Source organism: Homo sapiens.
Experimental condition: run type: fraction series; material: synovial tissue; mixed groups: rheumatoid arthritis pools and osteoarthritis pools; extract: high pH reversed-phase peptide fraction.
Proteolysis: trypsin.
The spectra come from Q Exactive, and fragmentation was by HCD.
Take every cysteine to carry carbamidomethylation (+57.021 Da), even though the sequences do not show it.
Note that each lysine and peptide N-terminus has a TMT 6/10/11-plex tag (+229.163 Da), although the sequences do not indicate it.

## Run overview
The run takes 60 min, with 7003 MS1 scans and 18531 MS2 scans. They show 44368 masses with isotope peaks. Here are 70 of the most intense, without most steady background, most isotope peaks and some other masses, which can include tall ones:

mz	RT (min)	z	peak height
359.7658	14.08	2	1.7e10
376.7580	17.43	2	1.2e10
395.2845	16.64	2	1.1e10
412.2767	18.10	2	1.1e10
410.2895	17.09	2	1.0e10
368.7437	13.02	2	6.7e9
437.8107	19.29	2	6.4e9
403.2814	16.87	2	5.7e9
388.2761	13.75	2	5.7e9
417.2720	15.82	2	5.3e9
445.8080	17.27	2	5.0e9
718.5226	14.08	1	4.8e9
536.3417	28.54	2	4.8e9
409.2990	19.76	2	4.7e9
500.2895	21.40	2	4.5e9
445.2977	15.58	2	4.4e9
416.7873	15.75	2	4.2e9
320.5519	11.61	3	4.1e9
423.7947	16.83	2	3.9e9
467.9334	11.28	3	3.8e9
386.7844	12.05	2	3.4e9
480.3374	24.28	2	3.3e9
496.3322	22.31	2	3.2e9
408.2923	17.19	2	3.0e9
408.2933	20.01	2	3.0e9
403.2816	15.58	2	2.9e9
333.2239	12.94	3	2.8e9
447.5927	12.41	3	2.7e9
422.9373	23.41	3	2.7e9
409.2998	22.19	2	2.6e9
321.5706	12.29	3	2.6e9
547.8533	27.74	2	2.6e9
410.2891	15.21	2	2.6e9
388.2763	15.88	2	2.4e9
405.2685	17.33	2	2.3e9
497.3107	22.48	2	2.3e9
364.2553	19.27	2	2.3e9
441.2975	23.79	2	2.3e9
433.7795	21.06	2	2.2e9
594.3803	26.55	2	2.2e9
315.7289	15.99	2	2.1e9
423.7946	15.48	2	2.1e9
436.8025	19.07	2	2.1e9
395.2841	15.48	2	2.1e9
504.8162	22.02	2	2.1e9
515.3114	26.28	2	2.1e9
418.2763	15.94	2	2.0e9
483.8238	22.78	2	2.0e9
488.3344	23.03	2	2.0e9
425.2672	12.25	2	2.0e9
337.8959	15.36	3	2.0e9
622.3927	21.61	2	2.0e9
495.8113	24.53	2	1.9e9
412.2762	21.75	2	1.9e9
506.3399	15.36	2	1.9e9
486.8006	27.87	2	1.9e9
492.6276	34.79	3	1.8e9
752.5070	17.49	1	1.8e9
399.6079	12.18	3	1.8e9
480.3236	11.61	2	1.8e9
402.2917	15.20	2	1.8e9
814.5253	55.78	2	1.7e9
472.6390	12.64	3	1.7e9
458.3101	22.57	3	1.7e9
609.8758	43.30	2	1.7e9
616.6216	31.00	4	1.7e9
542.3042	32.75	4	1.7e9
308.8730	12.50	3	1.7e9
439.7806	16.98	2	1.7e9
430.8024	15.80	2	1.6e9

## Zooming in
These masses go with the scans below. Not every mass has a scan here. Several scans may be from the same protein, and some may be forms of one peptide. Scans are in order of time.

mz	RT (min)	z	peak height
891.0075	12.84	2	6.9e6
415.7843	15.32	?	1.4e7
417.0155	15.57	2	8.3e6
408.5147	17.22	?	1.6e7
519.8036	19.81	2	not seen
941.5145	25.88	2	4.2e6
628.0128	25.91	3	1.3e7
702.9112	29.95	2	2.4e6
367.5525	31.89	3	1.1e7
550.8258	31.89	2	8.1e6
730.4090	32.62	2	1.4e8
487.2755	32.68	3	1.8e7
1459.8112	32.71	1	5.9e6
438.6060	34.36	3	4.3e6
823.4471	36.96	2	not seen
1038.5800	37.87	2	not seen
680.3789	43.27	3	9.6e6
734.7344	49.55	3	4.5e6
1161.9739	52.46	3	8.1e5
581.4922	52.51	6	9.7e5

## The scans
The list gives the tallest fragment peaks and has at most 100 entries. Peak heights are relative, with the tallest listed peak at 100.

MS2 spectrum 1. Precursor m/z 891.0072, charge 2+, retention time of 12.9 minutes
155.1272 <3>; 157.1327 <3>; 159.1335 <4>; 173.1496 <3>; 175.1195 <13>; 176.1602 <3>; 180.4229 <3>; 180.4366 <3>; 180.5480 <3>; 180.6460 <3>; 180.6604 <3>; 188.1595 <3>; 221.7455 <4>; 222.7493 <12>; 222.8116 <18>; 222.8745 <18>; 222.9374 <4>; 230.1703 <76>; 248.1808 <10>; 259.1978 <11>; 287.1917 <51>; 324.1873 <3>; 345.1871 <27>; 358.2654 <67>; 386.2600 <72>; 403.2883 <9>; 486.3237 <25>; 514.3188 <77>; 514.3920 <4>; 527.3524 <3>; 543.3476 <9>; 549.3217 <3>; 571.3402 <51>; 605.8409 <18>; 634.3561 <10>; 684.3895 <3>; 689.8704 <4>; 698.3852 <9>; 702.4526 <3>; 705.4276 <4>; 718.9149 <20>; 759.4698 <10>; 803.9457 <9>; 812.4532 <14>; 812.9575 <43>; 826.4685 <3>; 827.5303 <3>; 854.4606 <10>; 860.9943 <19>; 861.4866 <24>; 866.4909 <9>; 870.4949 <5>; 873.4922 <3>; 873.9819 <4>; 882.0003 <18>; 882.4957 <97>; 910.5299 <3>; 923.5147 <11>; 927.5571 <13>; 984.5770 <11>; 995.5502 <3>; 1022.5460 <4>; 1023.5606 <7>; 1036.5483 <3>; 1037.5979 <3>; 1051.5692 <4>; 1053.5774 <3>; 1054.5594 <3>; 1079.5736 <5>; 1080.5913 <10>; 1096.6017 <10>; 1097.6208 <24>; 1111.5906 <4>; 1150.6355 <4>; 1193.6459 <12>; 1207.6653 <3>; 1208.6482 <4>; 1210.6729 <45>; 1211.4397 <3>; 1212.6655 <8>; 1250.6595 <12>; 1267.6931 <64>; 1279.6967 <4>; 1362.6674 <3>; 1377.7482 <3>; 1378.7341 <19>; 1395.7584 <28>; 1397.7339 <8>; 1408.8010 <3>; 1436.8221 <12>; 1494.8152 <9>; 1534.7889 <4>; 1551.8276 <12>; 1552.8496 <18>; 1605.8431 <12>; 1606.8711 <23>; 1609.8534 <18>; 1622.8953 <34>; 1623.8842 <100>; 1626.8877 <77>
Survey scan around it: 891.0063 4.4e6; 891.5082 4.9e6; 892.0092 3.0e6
Matched peaks: y1 +R 175.12; y3 +P[Oxidation]G 345.19; y4 +K 702.45; y5 +G 759.47; y7 +PA 927.56; y8 +G 984.58; y9 +P[Oxidation] 1097.62; y9++ 549.32; y10 +P[Oxidation] 1210.67; y10++ 605.84; y11 +G 1267.69; y11++ 634.36; y12 +Q 1395.76; y12++ 698.39; y13 +V 1494.82; b1 +G 287.19; b2 +V 386.26; b3 +Q 514.32; b4 +G 571.34; b5 +P[Oxidation] 684.39; b7 +P[Oxidation]G 854.46; b9 +PA 1022.55; b10 +G 1079.57; b11 +K 1436.82; b11++ 718.91; b13 +P[Oxidation]G 1606.87; b13++ 803.95; y7-NH3 910.53; y9-NH3 1080.59; y10-NH3 1193.65; y11-NH3 1250.66; y12-NH3 1378.73; y12-NH3++ 689.87; a1 259.20; a2 358.27; a3 486.32; a4 543.35; a10 1051.57; prec-H2O++ 882.00; prec-NH3++ 882.50; whole tag 230.17
Assignment: GVQGP[Oxidation]P[Oxidation]GPAGKP[Oxidation]GR [more likely than not]
Protein: Collagen alpha-1(V) chain (COL5A1, P20908), if the peptide is right

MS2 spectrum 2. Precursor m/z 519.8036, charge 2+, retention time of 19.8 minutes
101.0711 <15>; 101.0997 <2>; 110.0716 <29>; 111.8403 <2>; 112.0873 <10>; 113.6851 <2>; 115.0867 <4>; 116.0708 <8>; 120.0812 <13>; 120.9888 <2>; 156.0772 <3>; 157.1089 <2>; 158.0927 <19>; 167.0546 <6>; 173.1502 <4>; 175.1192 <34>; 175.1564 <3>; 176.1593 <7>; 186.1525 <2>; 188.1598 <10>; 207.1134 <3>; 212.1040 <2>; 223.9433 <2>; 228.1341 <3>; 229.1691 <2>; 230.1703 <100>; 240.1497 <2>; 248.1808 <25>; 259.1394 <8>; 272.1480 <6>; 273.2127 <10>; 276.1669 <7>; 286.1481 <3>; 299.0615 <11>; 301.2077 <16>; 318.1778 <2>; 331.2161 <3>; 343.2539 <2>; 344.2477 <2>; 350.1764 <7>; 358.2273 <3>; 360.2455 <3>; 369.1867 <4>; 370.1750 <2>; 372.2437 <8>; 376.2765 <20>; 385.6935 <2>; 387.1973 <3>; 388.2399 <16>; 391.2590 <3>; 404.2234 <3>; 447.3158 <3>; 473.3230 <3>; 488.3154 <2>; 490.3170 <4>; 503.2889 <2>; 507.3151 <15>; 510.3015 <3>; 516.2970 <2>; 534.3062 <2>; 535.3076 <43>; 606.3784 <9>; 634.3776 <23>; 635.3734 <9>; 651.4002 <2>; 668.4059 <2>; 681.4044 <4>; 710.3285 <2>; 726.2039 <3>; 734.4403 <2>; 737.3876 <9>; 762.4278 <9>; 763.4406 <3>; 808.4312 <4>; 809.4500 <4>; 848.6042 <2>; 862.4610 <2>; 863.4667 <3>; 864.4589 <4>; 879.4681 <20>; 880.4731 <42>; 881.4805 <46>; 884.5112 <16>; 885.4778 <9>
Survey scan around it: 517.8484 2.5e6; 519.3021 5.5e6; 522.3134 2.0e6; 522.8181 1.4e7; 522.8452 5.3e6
Matched peaks: nothing assigned
Assignment: unidentified

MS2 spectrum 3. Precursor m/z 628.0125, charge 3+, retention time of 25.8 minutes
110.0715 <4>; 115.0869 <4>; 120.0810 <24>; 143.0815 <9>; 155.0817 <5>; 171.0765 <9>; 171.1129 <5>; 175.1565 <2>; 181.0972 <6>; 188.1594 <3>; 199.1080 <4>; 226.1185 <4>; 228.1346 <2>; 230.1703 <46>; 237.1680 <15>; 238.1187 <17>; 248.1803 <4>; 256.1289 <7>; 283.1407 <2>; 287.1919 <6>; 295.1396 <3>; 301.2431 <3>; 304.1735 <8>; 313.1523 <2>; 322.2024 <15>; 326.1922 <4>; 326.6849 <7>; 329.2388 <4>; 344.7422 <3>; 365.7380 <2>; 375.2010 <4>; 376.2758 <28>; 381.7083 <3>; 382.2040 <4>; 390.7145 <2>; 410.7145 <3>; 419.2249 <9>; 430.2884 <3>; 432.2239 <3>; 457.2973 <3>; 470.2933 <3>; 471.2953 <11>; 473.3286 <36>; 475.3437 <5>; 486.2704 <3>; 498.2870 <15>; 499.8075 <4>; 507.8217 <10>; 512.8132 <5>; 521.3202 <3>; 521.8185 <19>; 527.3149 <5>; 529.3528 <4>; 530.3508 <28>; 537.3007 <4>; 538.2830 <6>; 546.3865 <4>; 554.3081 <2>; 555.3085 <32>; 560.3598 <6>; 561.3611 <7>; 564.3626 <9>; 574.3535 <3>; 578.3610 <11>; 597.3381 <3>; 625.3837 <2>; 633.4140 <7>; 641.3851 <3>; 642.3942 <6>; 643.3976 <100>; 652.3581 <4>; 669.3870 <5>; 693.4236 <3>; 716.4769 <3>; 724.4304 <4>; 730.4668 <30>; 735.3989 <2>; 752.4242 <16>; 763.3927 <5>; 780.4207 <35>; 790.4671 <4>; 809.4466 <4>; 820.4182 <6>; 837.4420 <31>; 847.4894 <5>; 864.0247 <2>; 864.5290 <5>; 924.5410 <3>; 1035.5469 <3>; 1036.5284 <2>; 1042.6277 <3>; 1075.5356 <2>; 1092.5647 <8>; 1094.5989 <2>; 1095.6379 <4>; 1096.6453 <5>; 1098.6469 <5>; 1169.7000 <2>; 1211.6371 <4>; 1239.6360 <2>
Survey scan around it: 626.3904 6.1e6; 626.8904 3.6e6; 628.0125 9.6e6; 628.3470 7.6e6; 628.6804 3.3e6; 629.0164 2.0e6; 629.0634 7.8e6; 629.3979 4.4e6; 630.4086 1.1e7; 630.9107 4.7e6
Matched peaks: y1 +K 376.28; y2 +P 473.33; y2++ 237.17; y3 +G 530.35; y4 +P[Oxidation] 643.40; y4++ 322.20; y5 +F 790.47; y6 +G 847.49; b1 +G 287.19; b3 +PN 498.29; b4 +G 555.31; b5 +P 652.36; b6 +Q 780.42; b7 +G 837.44; b9 +PT 1035.55; b10 +G 1092.56; b11 +F 1239.64; y4-H2O 625.38; b4-H2O 537.30; b4-NH3 538.28; b6-NH3 763.39; b7-NH3 820.42; b10-NH3 1075.54; a3 470.29; a4 527.31; a6 752.42; a7 809.45; a11 1211.64; P[Oxidation]G-CO internal 143.08; GP internal 155.08; P[Oxidation]G internal 171.08; PT-CO internal 171.11; PT-H2O internal 181.10; PT internal 199.11; PQ internal 226.12; GPT-H2O internal 238.12; GPT internal 256.13; GPQ internal 283.14; GPTG internal 313.15; imm F 120.08; whole tag 230.17
Assignment: GPNGPQGPTGFP[Oxidation]GPK [highly likely]
Protein: Collagen alpha-1(V) chain (COL5A1, P20908)

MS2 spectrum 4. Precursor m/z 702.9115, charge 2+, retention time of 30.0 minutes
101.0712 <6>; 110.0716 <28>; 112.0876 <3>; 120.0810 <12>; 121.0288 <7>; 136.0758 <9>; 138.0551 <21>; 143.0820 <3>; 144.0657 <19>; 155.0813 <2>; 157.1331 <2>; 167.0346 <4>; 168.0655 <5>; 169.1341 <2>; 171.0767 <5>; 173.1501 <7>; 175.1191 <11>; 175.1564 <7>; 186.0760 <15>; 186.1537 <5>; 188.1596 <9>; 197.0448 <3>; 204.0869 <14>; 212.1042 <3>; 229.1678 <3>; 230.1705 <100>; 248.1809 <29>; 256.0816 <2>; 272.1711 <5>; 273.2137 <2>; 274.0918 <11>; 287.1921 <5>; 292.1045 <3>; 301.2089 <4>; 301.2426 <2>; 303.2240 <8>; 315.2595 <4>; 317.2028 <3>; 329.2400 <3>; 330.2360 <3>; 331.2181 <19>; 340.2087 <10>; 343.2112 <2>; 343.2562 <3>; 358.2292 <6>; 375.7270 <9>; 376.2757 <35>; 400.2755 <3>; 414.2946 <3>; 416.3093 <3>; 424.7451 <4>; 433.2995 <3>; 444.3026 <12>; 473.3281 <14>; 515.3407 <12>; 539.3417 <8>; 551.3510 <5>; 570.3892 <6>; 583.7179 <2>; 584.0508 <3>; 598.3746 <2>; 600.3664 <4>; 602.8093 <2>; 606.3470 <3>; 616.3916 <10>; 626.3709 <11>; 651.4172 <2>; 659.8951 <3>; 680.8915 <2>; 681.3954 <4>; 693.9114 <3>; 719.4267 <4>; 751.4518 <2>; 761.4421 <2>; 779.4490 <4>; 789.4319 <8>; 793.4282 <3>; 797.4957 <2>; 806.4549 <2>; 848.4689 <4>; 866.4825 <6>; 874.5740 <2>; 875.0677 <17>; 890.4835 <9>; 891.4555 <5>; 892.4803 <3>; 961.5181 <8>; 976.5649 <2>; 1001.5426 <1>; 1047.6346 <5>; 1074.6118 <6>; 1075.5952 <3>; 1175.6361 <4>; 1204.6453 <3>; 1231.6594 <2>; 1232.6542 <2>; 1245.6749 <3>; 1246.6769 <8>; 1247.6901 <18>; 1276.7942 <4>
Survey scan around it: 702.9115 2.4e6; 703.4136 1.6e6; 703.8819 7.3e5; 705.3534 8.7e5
Matched peaks: y1 +K 376.28; y2 +Y 539.34; y3 +S 626.37; y4 +Y 789.43; y5 +T 890.48; y6 +A 961.52; y7 +L 1074.61; b1 +T 331.22; b2 +L 444.30; b3 +A 515.34; b4 +T 616.39; b5 +Y 779.45; b6 +S 866.48; b4-H2O 598.37; b5-H2O 761.44; b6-H2O 848.47; a1 303.22; a2 416.31; a5 751.45; prec-H2O++ 693.91; imm Y 136.08; whole tag 230.17
Assignment: TLATYSYK [almost certain]
Protein: Cell division cycle protein 16 homolog (CDC16, Q13042)

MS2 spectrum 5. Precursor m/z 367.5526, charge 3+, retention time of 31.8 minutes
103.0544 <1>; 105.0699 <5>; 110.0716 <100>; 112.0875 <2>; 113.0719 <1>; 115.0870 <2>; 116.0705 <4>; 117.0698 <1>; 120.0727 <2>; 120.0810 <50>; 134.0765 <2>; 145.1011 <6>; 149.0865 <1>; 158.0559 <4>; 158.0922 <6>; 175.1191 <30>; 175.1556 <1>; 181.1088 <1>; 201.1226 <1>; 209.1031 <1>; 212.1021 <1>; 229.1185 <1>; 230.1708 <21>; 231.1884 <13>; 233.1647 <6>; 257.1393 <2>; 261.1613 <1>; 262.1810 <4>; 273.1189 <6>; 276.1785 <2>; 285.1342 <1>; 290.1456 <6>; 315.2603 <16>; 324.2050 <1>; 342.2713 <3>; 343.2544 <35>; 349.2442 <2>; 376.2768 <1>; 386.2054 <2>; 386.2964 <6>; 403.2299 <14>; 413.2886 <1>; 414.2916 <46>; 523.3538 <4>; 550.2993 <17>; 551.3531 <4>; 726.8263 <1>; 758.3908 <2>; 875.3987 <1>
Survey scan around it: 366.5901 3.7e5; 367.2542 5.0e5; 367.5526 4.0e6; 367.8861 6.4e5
Matched peaks: y1 +R 175.12; y2 +D 290.15; y3 +L 403.23; y4 +F 550.30; y6 +AH 758.39; b1 +I 343.25; b2 +A 414.29; b3 +H 551.35; b3++ 276.18; y1-NH3 158.09; y2-NH3 273.12; y3-NH3 386.21; a1 315.26; a2 386.30; a3 523.35; AH-CO internal 181.11; LD-CO internal 201.12; AH internal 209.10; LD internal 229.12; FL-CO internal 233.16; HF-CO internal 257.14; FL internal 261.16; HF internal 285.13; imm H 110.07; imm R-NH3 112.09; imm F 120.08; whole tag 230.17
Assignment: IAHFLDR [almost certain]
Protein: Eukaryotic translation initiation factor 3 subunit E (EIF3E, P60228)

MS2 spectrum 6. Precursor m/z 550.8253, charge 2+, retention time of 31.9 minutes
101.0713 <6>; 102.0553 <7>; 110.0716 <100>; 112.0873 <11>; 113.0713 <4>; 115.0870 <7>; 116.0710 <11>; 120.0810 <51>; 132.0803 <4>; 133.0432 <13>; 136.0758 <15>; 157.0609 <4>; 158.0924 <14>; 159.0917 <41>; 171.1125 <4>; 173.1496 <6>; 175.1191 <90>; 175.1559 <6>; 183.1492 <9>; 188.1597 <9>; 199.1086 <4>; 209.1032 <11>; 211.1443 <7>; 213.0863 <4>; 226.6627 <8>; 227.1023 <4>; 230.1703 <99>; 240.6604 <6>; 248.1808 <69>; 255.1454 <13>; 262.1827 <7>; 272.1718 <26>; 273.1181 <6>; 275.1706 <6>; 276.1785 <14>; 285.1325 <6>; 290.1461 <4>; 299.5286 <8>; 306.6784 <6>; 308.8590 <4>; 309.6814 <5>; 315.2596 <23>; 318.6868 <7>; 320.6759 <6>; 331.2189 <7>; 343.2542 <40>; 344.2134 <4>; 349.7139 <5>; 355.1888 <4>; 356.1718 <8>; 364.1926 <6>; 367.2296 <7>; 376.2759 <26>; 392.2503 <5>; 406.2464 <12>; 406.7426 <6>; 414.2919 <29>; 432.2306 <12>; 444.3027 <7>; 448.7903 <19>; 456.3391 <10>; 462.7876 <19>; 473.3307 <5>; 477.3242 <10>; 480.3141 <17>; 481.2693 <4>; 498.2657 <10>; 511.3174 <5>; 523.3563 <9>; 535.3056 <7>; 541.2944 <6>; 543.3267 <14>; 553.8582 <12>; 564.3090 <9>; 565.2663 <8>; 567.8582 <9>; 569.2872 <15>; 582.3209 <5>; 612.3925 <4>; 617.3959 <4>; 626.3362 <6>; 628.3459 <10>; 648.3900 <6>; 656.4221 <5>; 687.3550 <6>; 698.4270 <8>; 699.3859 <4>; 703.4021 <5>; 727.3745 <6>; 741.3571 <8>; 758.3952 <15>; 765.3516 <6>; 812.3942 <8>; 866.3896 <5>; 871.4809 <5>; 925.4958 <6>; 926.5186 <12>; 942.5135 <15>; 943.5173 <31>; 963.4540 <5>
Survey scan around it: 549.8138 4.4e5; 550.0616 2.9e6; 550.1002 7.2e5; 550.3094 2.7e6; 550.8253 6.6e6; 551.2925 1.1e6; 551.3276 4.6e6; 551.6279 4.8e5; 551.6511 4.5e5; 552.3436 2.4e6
The same neutral mass as scan 5, at another charge and at about the same time. Shared peaks include that scan's b1, b2, y1, y2 and y6.
Matched peaks: y1 +R 175.12; y2 +D 290.15; y5 +HFL 687.36; y6 +A 758.40; b1 +I 343.25; b2 +A 414.29; b4++ +HF 349.71; y1-NH3 158.09; y2-NH3 273.12; a1 315.26; a3 523.36; AHF internal 356.17; imm H 110.07; imm R-NH3 112.09; imm F 120.08; whole tag 230.17
Assignment: IAHFLDR [highly likely]
Protein: Eukaryotic translation initiation factor 3 subunit E (EIF3E, P60228)

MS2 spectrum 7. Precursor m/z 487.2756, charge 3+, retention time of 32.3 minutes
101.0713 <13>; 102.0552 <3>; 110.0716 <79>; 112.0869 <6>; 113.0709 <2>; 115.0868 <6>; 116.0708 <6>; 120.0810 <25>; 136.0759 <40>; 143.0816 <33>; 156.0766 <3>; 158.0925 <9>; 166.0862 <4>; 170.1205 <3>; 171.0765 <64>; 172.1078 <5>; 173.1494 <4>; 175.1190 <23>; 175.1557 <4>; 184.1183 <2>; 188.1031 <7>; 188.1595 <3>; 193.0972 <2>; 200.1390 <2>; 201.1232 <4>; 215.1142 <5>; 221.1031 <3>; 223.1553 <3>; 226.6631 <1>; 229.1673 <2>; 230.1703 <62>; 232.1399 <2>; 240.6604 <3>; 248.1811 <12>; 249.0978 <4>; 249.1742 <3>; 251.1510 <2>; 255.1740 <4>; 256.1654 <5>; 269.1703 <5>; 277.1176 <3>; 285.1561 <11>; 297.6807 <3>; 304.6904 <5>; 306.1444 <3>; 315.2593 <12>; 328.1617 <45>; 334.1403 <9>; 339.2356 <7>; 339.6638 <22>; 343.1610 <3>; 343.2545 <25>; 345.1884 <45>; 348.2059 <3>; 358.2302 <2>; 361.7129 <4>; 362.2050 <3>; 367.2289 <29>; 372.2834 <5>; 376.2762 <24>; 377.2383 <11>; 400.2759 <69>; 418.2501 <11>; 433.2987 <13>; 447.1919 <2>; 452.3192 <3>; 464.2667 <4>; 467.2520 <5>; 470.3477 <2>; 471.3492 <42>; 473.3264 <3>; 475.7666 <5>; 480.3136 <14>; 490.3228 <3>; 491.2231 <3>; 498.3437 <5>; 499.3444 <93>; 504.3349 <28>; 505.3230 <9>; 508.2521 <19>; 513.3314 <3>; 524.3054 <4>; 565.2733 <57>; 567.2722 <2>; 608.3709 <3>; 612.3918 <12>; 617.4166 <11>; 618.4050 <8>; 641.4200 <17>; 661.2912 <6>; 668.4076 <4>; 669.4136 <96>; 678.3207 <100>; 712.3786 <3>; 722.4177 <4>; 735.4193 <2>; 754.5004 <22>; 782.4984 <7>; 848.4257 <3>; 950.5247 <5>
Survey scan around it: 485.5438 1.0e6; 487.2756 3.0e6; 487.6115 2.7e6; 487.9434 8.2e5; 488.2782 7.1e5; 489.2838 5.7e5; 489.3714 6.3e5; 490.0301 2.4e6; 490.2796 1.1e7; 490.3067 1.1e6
Matched peaks: y1 +R 175.12; y2 +G 232.14; y3 +P[Oxidation] 345.19; y4 +Y 508.25; y5 +G 565.27; y6 +P[Oxidation] 678.32; y6++ 339.66; y8 +GL 848.43; b1 +L 343.25; b2 +G 400.28; b3 +V 499.34; b4 +P[Oxidation] 612.39; b5 +G 669.41; b6 +L 782.50; y1-NH3 158.09; y2-NH3 215.11; y3-NH3 328.16; y4-NH3 491.22; y6-NH3 661.29; a1 315.26; a2 372.28; a3 471.35; a5 641.42; a6 754.50; P[Oxidation]G-CO internal 143.08; P[Oxidation]G internal 171.08; YP[Oxidation] internal 277.12; P[Oxidation]GY internal 334.14; imm R-NH3 112.09; imm Y 136.08; whole tag 230.17
Assignment: LGVP[Oxidation]GLP[Oxidation]GYP[Oxidation]GR [highly likely]
Protein: Collagen alpha-1(V) chain (COL5A1, P20908) (or a close relative)

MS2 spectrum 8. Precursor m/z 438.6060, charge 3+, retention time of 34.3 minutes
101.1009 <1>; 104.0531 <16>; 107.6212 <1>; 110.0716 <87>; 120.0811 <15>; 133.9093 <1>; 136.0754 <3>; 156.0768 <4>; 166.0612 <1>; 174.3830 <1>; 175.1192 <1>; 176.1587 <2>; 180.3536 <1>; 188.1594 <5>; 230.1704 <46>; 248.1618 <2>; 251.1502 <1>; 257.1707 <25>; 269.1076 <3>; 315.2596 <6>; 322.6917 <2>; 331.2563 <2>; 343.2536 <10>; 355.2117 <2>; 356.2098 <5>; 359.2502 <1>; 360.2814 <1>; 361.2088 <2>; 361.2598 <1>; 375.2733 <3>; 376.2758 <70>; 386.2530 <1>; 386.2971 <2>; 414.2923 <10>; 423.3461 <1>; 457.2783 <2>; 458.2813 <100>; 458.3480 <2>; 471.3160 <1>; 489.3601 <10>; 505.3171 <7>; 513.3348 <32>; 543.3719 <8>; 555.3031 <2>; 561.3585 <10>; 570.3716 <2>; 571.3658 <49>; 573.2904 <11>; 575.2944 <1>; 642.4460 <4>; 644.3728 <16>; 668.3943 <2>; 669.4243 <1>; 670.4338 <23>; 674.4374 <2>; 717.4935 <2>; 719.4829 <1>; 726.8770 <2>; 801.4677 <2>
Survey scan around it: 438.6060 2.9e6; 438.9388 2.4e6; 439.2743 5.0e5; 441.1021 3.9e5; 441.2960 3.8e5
Matched peaks: y1 +K 376.28; y2 +H 513.33; y2++ 257.17; y3 +M 644.37; y3++ 322.69; b1 +L 343.25; b2 +D 458.28; b3 +I 571.37; b4 +V 670.43; b5 +M 801.47; y1-NH3 359.25; a1 315.26; a3 543.37; MH internal 269.11; imm M 104.05; imm H 110.07; whole tag 230.17
Assignment: LDIVMHK [almost certain]
Protein: Olfactomedin-4 (OLFM4, Q6UX06)

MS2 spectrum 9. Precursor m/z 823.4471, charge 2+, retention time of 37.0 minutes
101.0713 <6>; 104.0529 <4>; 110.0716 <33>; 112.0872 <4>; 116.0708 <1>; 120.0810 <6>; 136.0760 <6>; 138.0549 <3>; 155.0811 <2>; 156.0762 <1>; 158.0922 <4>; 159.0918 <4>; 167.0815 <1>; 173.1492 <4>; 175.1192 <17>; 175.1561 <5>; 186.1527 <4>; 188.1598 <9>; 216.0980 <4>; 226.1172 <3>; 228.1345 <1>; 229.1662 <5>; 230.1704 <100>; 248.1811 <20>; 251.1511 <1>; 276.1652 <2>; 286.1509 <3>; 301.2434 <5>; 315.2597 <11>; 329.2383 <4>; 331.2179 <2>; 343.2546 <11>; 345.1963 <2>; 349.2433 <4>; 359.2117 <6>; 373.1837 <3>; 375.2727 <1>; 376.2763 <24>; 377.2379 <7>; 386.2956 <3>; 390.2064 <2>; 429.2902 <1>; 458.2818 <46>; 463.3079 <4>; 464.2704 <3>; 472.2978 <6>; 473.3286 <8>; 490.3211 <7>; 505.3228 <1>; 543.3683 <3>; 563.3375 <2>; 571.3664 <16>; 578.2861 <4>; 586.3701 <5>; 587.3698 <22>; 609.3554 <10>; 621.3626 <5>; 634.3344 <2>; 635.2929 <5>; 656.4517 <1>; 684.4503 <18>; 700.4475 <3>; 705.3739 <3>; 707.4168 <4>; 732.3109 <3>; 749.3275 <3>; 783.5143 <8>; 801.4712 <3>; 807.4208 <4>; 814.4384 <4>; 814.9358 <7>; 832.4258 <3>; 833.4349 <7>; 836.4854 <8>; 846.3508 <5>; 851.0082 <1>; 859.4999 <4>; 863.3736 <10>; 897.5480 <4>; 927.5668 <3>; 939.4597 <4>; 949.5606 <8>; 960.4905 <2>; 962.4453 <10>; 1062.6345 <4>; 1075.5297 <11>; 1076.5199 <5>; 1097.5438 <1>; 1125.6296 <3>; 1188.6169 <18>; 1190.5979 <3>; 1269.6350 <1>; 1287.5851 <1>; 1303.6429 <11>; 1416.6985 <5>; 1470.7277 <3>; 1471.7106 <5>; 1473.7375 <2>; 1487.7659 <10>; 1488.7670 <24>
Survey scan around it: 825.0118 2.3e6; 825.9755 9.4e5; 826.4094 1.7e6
Matched peaks: y1 +R 175.12; y3 +SQ 390.21; y6 +GGM 635.29; y7 +N 749.33; y8 +N 863.37; y9 +V 962.45; y10 +L 1075.53; y11 +I 1188.62; y12 +D 1303.64; b1 +I 343.25; b2 +D 458.28; b3 +I 571.37; b4 +L 684.45; b5 +V 783.51; b6 +N 897.55; b9 +NGG 1125.63; y1-NH3 158.09; y2-NH3 286.15; y3-NH3 373.18; y7-NH3 732.31; y8-NH3 846.35; a1 315.26; a3 543.37; a4 656.45; prec-H2O++ 814.44; prec-NH3++ 814.94; imm Q 101.07; imm M 104.05; imm R-NH3 112.09; whole tag 230.17
Assignment: IDILVNNGGMSQR [almost certain]
Protein: Dehydrogenase/reductase SDR family member 7 (DHRS7, Q9Y394)

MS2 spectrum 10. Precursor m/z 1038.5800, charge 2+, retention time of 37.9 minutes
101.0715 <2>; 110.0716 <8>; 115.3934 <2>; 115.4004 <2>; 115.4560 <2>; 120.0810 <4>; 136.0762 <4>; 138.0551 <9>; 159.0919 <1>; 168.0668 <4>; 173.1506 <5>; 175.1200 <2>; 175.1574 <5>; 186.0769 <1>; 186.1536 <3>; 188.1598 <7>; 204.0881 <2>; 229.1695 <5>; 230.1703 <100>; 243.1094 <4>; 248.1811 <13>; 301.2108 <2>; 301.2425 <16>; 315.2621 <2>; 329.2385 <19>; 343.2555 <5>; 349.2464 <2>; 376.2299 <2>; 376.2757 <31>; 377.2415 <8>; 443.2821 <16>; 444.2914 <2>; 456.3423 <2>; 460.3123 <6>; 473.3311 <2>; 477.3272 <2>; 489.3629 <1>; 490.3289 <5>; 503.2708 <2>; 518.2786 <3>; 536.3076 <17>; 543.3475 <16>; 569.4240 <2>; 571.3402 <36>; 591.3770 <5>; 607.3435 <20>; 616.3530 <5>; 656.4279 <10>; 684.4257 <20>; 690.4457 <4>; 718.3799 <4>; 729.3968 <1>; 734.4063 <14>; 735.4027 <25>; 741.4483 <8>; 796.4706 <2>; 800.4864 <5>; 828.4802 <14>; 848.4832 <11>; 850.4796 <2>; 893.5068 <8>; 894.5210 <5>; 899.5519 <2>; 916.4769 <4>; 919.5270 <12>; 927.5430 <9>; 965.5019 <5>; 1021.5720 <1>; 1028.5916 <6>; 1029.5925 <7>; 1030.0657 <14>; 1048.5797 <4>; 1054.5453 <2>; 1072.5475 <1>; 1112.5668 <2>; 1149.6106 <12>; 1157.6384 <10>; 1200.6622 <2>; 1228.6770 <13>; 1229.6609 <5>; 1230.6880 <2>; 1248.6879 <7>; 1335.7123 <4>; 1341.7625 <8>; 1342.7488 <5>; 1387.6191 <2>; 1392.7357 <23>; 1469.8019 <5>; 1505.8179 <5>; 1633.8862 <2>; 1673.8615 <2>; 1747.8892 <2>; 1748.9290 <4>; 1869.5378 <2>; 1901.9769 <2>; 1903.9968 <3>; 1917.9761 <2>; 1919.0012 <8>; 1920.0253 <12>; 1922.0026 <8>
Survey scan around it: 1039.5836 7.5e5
Matched peaks: y1 +K 376.28; y2 +C 536.31; y3 +A 607.34; y4 +Q 735.40; y5 +I 848.48; y6 +A 919.53; y7 +E 1048.58; y8 +T 1149.61; y9 +V 1248.69; y10 +S 1335.71; y11 +G 1392.74; y12 +I 1505.82; y13 +Q 1633.89; b1 +V 329.24; b2 +N 443.28; b3 +Q 571.34; b4 +I 684.43; b5 +G 741.45; b6 +S 828.48; b7 +V 927.54; b8 +T 1028.59; b9 +E 1157.64; b10 +A 1228.68; b11 +I 1341.76; b12 +Q 1469.80; y4-NH3 718.38; y9-H2O 1230.69; a1 301.24; a3 543.35; a4 656.43; a6 800.49; a7 899.55; prec-NH3++ 1030.07; NQ internal 243.11; imm Q 101.07; whole tag 230.17; b8 isotope 1029.59
Assignment: VNQIGSVTEAIQACK [almost certain]
Protein: Gamma-enolase (ENO2, P09104)

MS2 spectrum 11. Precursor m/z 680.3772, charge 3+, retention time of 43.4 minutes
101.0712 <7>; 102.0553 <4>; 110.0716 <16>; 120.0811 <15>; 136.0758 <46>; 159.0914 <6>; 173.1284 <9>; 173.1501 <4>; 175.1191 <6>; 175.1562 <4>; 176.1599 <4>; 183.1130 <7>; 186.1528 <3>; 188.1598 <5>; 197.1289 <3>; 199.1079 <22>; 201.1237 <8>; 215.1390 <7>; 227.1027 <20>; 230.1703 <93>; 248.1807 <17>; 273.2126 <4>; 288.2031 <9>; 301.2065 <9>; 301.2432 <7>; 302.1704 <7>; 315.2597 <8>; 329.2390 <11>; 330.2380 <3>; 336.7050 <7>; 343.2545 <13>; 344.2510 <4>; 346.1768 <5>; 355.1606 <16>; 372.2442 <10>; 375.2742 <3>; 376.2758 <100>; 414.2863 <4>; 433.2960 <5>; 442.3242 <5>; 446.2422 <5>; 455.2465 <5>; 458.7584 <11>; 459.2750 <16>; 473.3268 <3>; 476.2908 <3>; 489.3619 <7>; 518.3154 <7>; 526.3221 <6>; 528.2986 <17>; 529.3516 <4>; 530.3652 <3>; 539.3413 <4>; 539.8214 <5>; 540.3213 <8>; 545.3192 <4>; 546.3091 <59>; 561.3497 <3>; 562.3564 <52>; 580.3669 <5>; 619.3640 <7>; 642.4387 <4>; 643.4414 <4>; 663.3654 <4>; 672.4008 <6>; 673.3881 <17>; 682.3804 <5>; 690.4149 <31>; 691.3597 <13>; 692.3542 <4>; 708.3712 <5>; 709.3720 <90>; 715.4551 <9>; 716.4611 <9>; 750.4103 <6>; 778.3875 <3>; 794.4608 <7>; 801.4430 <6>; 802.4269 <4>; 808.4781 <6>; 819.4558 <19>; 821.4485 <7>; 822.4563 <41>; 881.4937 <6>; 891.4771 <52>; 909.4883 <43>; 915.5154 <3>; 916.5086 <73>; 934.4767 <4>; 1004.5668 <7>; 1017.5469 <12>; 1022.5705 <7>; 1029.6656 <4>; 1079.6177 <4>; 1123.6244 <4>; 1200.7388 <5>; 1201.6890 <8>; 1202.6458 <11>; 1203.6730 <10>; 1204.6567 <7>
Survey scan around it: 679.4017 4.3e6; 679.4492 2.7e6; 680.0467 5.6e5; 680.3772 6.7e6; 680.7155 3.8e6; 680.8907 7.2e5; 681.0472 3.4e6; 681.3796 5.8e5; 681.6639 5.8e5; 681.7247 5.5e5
Matched peaks: y1 +K 376.28; y2 +W 562.36; y3 +Q 690.41; y4 +E 819.46; y5 +P 916.51; y5++ 458.76; b1 +A 301.21; b2 +A 372.24; b3 +S 459.28; b4 +S 546.31; b5 +Y 709.37; b6 +L 822.46; b7 +S 909.49; b8 +L 1022.57; b9 +T 1123.62; y3-H2O 672.40; y3-NH3 673.39; y4-H2O 801.44; y4-NH3 802.43; b4-H2O 528.30; b5-H2O 691.36; b7-H2O 891.48; b8-H2O 1004.57; a1 273.21; a2 344.25; a4 518.32; a6 794.46; a7 881.49; LS-CO internal 173.13; LS-H2O internal 183.11; LT-H2O internal 197.13; TP internal 199.11; LS internal 201.12; LT internal 215.14; PE internal 227.10; SLT internal 302.17; PEQ internal 355.16; imm Q 101.07; imm E 102.06; imm Y 136.08; imm W 159.09; whole tag 230.17
Assignment: AASSYLSLTPEQWK [almost certain]
Protein: Immunoglobulin lambda-1 light chain (P0DOX8) (or a close relative)

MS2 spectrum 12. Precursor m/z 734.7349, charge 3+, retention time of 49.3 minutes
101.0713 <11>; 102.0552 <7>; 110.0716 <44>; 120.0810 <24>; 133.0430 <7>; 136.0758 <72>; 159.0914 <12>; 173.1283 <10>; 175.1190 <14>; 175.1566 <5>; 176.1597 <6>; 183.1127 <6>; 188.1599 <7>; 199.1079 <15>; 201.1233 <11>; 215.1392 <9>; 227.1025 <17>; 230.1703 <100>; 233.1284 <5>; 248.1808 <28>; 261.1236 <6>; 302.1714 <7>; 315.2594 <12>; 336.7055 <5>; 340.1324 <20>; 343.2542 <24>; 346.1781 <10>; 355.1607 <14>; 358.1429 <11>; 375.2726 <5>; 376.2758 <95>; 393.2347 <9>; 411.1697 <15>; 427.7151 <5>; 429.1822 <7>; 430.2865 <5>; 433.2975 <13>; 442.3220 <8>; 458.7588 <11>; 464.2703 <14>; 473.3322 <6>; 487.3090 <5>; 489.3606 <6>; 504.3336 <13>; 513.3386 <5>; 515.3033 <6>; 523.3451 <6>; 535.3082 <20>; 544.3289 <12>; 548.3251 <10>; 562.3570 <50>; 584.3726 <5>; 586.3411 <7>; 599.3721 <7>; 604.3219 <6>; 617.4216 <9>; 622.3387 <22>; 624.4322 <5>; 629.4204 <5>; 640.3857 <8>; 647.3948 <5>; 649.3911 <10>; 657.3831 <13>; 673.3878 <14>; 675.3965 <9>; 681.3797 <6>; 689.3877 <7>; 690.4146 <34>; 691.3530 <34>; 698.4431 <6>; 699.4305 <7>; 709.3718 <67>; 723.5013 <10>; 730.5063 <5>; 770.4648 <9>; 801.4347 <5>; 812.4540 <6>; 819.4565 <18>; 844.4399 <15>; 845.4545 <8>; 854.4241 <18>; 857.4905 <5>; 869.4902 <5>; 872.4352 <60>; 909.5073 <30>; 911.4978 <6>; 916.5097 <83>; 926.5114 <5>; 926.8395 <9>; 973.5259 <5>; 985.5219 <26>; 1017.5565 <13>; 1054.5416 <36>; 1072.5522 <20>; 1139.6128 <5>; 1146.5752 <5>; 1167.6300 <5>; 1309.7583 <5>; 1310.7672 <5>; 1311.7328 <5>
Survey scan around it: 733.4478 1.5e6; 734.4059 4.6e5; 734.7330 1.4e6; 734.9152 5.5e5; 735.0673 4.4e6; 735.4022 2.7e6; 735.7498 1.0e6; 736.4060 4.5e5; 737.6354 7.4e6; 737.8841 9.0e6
Relative to scan 11, the neutral mass is about 163.07 Da heavier. Recurring here: scan 11's y1, y2, y3, y4, y5 and y5++. Shifted by that mass: scan 11's b1 to 464.27 (b2 here), b2 to 535.31 (b3 here), b3 to 622.34 (b4 here), b4 to 709.37 (b5 here), b5 to 872.44 (b6 here).
Matched peaks: y1 +K 376.28; y2 +W 562.36; y3 +Q 690.41; y4 +E 819.46; y5 +P 916.51; y5++ 458.76; y6 +T 1017.56; b1 +Y 393.23; b2 +A 464.27; b3 +A 535.31; b4 +S 622.34; b5 +S 709.37; b6 +Y 872.44; b7 +L 985.52; b8 +S 1072.55; y3-NH3 673.39; b6-H2O 854.42; b8-H2O 1054.54; b9-H2O 1167.63; a5 681.38; a6 844.44; LS-CO internal 173.13; LS-H2O internal 183.11; TP internal 199.11; LS internal 201.12; LT internal 215.14; PE internal 227.10; SLT internal 302.17; PEQ internal 355.16; imm Q 101.07; imm E 102.06; imm Y 136.08; imm W 159.09; whole tag 230.17
Assignment: YAASSYLSLTPEQWK [almost certain]
Protein: Immunoglobulin lambda-1 light chain (P0DOX8) (or a close relative)

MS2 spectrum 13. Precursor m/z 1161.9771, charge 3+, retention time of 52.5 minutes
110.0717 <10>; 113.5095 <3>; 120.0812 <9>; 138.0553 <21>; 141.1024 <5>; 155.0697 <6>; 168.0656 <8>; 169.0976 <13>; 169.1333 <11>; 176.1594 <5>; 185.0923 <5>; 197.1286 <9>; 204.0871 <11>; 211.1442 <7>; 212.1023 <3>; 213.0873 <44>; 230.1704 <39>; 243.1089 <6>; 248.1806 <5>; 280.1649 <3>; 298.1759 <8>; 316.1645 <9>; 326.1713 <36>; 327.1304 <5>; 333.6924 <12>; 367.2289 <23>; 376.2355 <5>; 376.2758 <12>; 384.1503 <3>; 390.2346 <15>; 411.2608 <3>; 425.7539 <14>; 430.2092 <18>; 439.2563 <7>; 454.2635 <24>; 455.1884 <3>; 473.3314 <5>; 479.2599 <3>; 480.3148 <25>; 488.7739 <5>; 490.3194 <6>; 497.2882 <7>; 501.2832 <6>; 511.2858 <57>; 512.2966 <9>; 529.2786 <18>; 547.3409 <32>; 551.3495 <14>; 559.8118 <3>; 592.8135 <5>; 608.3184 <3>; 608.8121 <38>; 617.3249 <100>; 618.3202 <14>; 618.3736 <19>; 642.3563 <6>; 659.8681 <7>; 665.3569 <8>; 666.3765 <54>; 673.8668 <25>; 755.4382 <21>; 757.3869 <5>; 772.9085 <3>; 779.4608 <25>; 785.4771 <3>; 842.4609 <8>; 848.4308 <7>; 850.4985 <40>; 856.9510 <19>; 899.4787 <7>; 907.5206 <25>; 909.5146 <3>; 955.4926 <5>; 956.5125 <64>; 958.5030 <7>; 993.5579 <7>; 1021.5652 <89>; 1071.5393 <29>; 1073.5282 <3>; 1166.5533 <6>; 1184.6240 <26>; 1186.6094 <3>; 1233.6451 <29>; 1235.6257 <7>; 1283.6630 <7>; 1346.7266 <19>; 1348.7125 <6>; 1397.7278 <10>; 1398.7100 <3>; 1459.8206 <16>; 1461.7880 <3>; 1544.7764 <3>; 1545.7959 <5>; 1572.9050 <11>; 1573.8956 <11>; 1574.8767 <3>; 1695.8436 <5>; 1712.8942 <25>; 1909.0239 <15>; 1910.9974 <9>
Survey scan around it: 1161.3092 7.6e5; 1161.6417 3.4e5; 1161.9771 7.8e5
Matched peaks: y1 +K 376.28; y2 +N 490.32; y3 +G 547.34; y4 +A 618.37; y5 +H 755.44; y6 +S 842.46; y7 +G 899.48; y8 +G 956.51; y9 +N[Deamidated] 1071.54; y10 +I 1184.62; y10++ 592.81; y11++ +V 642.36; y12 +N 1397.73; y13++ +F 772.91; y15 +PA 1712.89; y15++ 856.95; y17 +PV 1909.02; y25++ 1346.73; b1 +H 367.23; b2 +I 480.31; b3 +A 551.35; y15-NH3 1695.84; y15-NH3++ 848.43; b11-H2O++ 666.38; b13-H2O++ 779.46; AGN internal 243.11; PAF internal 316.16; PAFN internal 430.21; PAFNV internal 529.28; imm H 110.07; imm F 120.08; whole tag 230.17
Assignment: HIAQLAGNSDLILPVPAFNVIN[Deamidated]GGSHAGNK [almost certain]
Protein: Gamma-enolase (ENO2, P09104)

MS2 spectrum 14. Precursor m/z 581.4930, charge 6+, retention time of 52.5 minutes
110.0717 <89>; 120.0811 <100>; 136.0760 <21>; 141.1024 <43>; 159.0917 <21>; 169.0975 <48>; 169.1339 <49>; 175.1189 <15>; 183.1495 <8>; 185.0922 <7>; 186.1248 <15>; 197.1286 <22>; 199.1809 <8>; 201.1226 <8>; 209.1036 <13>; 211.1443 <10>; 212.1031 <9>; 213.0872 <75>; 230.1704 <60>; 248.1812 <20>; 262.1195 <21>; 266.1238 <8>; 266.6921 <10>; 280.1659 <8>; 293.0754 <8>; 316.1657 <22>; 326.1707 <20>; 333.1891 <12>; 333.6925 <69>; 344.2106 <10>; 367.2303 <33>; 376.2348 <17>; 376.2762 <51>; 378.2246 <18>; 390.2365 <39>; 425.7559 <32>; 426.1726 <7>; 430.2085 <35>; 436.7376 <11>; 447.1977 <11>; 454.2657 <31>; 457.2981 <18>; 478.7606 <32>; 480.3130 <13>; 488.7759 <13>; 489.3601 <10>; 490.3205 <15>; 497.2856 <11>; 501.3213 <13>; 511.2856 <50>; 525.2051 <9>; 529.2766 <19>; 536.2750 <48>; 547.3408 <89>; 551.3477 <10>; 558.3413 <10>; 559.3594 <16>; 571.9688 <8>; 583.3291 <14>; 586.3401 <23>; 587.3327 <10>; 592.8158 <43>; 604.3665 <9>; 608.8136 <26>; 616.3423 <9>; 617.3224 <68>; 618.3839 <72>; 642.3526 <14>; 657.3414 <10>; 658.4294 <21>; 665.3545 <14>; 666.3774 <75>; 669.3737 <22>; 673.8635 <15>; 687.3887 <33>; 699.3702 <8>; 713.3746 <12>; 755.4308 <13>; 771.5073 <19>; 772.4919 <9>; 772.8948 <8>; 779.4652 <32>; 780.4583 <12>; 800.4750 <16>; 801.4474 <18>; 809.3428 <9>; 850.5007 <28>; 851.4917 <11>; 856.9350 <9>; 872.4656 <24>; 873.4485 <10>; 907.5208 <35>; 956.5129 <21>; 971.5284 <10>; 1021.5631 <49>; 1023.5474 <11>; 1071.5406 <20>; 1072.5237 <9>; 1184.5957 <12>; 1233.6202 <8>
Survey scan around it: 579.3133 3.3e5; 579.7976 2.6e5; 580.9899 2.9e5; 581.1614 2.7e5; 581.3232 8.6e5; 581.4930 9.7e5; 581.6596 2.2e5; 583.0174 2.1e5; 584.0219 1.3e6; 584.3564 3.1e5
Same neutral mass as scan 13, at another charge and at about the same time. Shared peaks include that scan's y3, y4, y5, y8, y9, y10++, y11++ and y13++.
Matched peaks: y1 +K 376.28; y2 +N 490.32; y3 +G 547.34; y4 +A 618.38; y5 +H 755.43; y5++ 378.22; y8 +GGS 956.51; y8++ 478.76; y9 +N[Deamidated] 1071.54; y9++ 536.28; y10++ +I 592.82; y11++ +V 642.35; y12++ +N 699.37; y13++ +F 772.89; b1 +H 367.23; b2 +I 480.31; b3 +A 551.35; b11-H2O++ 666.38; HAG internal 266.12; PAF internal 316.17; PAFN internal 430.21; PAFNV internal 529.28; imm H 110.07; imm F 120.08; whole tag 230.17
Assignment: HIAQLAGNSDLILPVPAFNVIN[Deamidated]GGSHAGNK [almost certain]
Protein: Gamma-enolase (ENO2, P09104)

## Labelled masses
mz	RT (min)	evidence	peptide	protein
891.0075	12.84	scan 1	GVQGP[Oxidation]P[Oxidation]GPAGKP[Oxidation]GR (uncertain)	COL5A1, if the peptide is right
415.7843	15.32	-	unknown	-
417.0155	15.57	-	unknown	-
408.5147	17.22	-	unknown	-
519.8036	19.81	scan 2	unknown	-
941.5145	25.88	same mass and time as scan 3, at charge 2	GPNGPQGPTGFP[Oxidation]GPK	COL5A1
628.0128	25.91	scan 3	GPNGPQGPTGFP[Oxidation]GPK	COL5A1
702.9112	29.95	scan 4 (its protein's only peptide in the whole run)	TLATYSYK	CDC16 (rests on one peptide)
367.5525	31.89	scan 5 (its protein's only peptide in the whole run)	IAHFLDR	EIF3E (rests on one peptide)
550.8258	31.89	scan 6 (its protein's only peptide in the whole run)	IAHFLDR	EIF3E (rests on one peptide)
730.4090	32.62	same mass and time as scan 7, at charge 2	LGVP[Oxidation]GLP[Oxidation]GYP[Oxidation]GR	COL5A1 (or a close relative)
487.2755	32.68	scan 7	LGVP[Oxidation]GLP[Oxidation]GYP[Oxidation]GR	COL5A1 (or a close relative)
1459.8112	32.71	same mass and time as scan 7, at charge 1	LGVP[Oxidation]GLP[Oxidation]GYP[Oxidation]GR	COL5A1 (or a close relative)
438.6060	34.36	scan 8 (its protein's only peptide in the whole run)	LDIVMHK	OLFM4 (rests on one peptide)
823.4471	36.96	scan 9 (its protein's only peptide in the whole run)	IDILVNNGGMSQR	DHRS7 (rests on one peptide)
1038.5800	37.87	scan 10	VNQIGSVTEAIQACK	ENO2
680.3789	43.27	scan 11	AASSYLSLTPEQWK	Immunoglobulin lambda-1 light chain (P0DOX8) (or a close relative)
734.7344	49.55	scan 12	YAASSYLSLTPEQWK	Immunoglobulin lambda-1 light chain (P0DOX8) (or a close relative)
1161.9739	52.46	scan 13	HIAQLAGNSDLILPVPAFNVIN[Deamidated]GGSHAGNK	ENO2
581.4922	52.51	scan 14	HIAQLAGNSDLILPVPAFNVIN[Deamidated]GGSHAGNK	ENO2

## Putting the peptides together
- Scans 3 and 7: 2 peptides of Collagen alpha-1(V) chain (COL5A1, P20908). These scans cover residues 867-878 and 949-963 of its 1838 residues. 1 of the peptides could also come from a close relative. Scan 1 may belong here too.
- Scans 10, 13 and 14: 2 peptides of Gamma-enolase (ENO2, P09104). These scans cover residues 133-162 and 344-358 of its 434 residues.
- Scans 11 and 12: 2 peptides of Immunoglobulin lambda-1 light chain (P0DOX8). These scans cover residues 176-190 of its 216 residues. Each could also come from a close relative.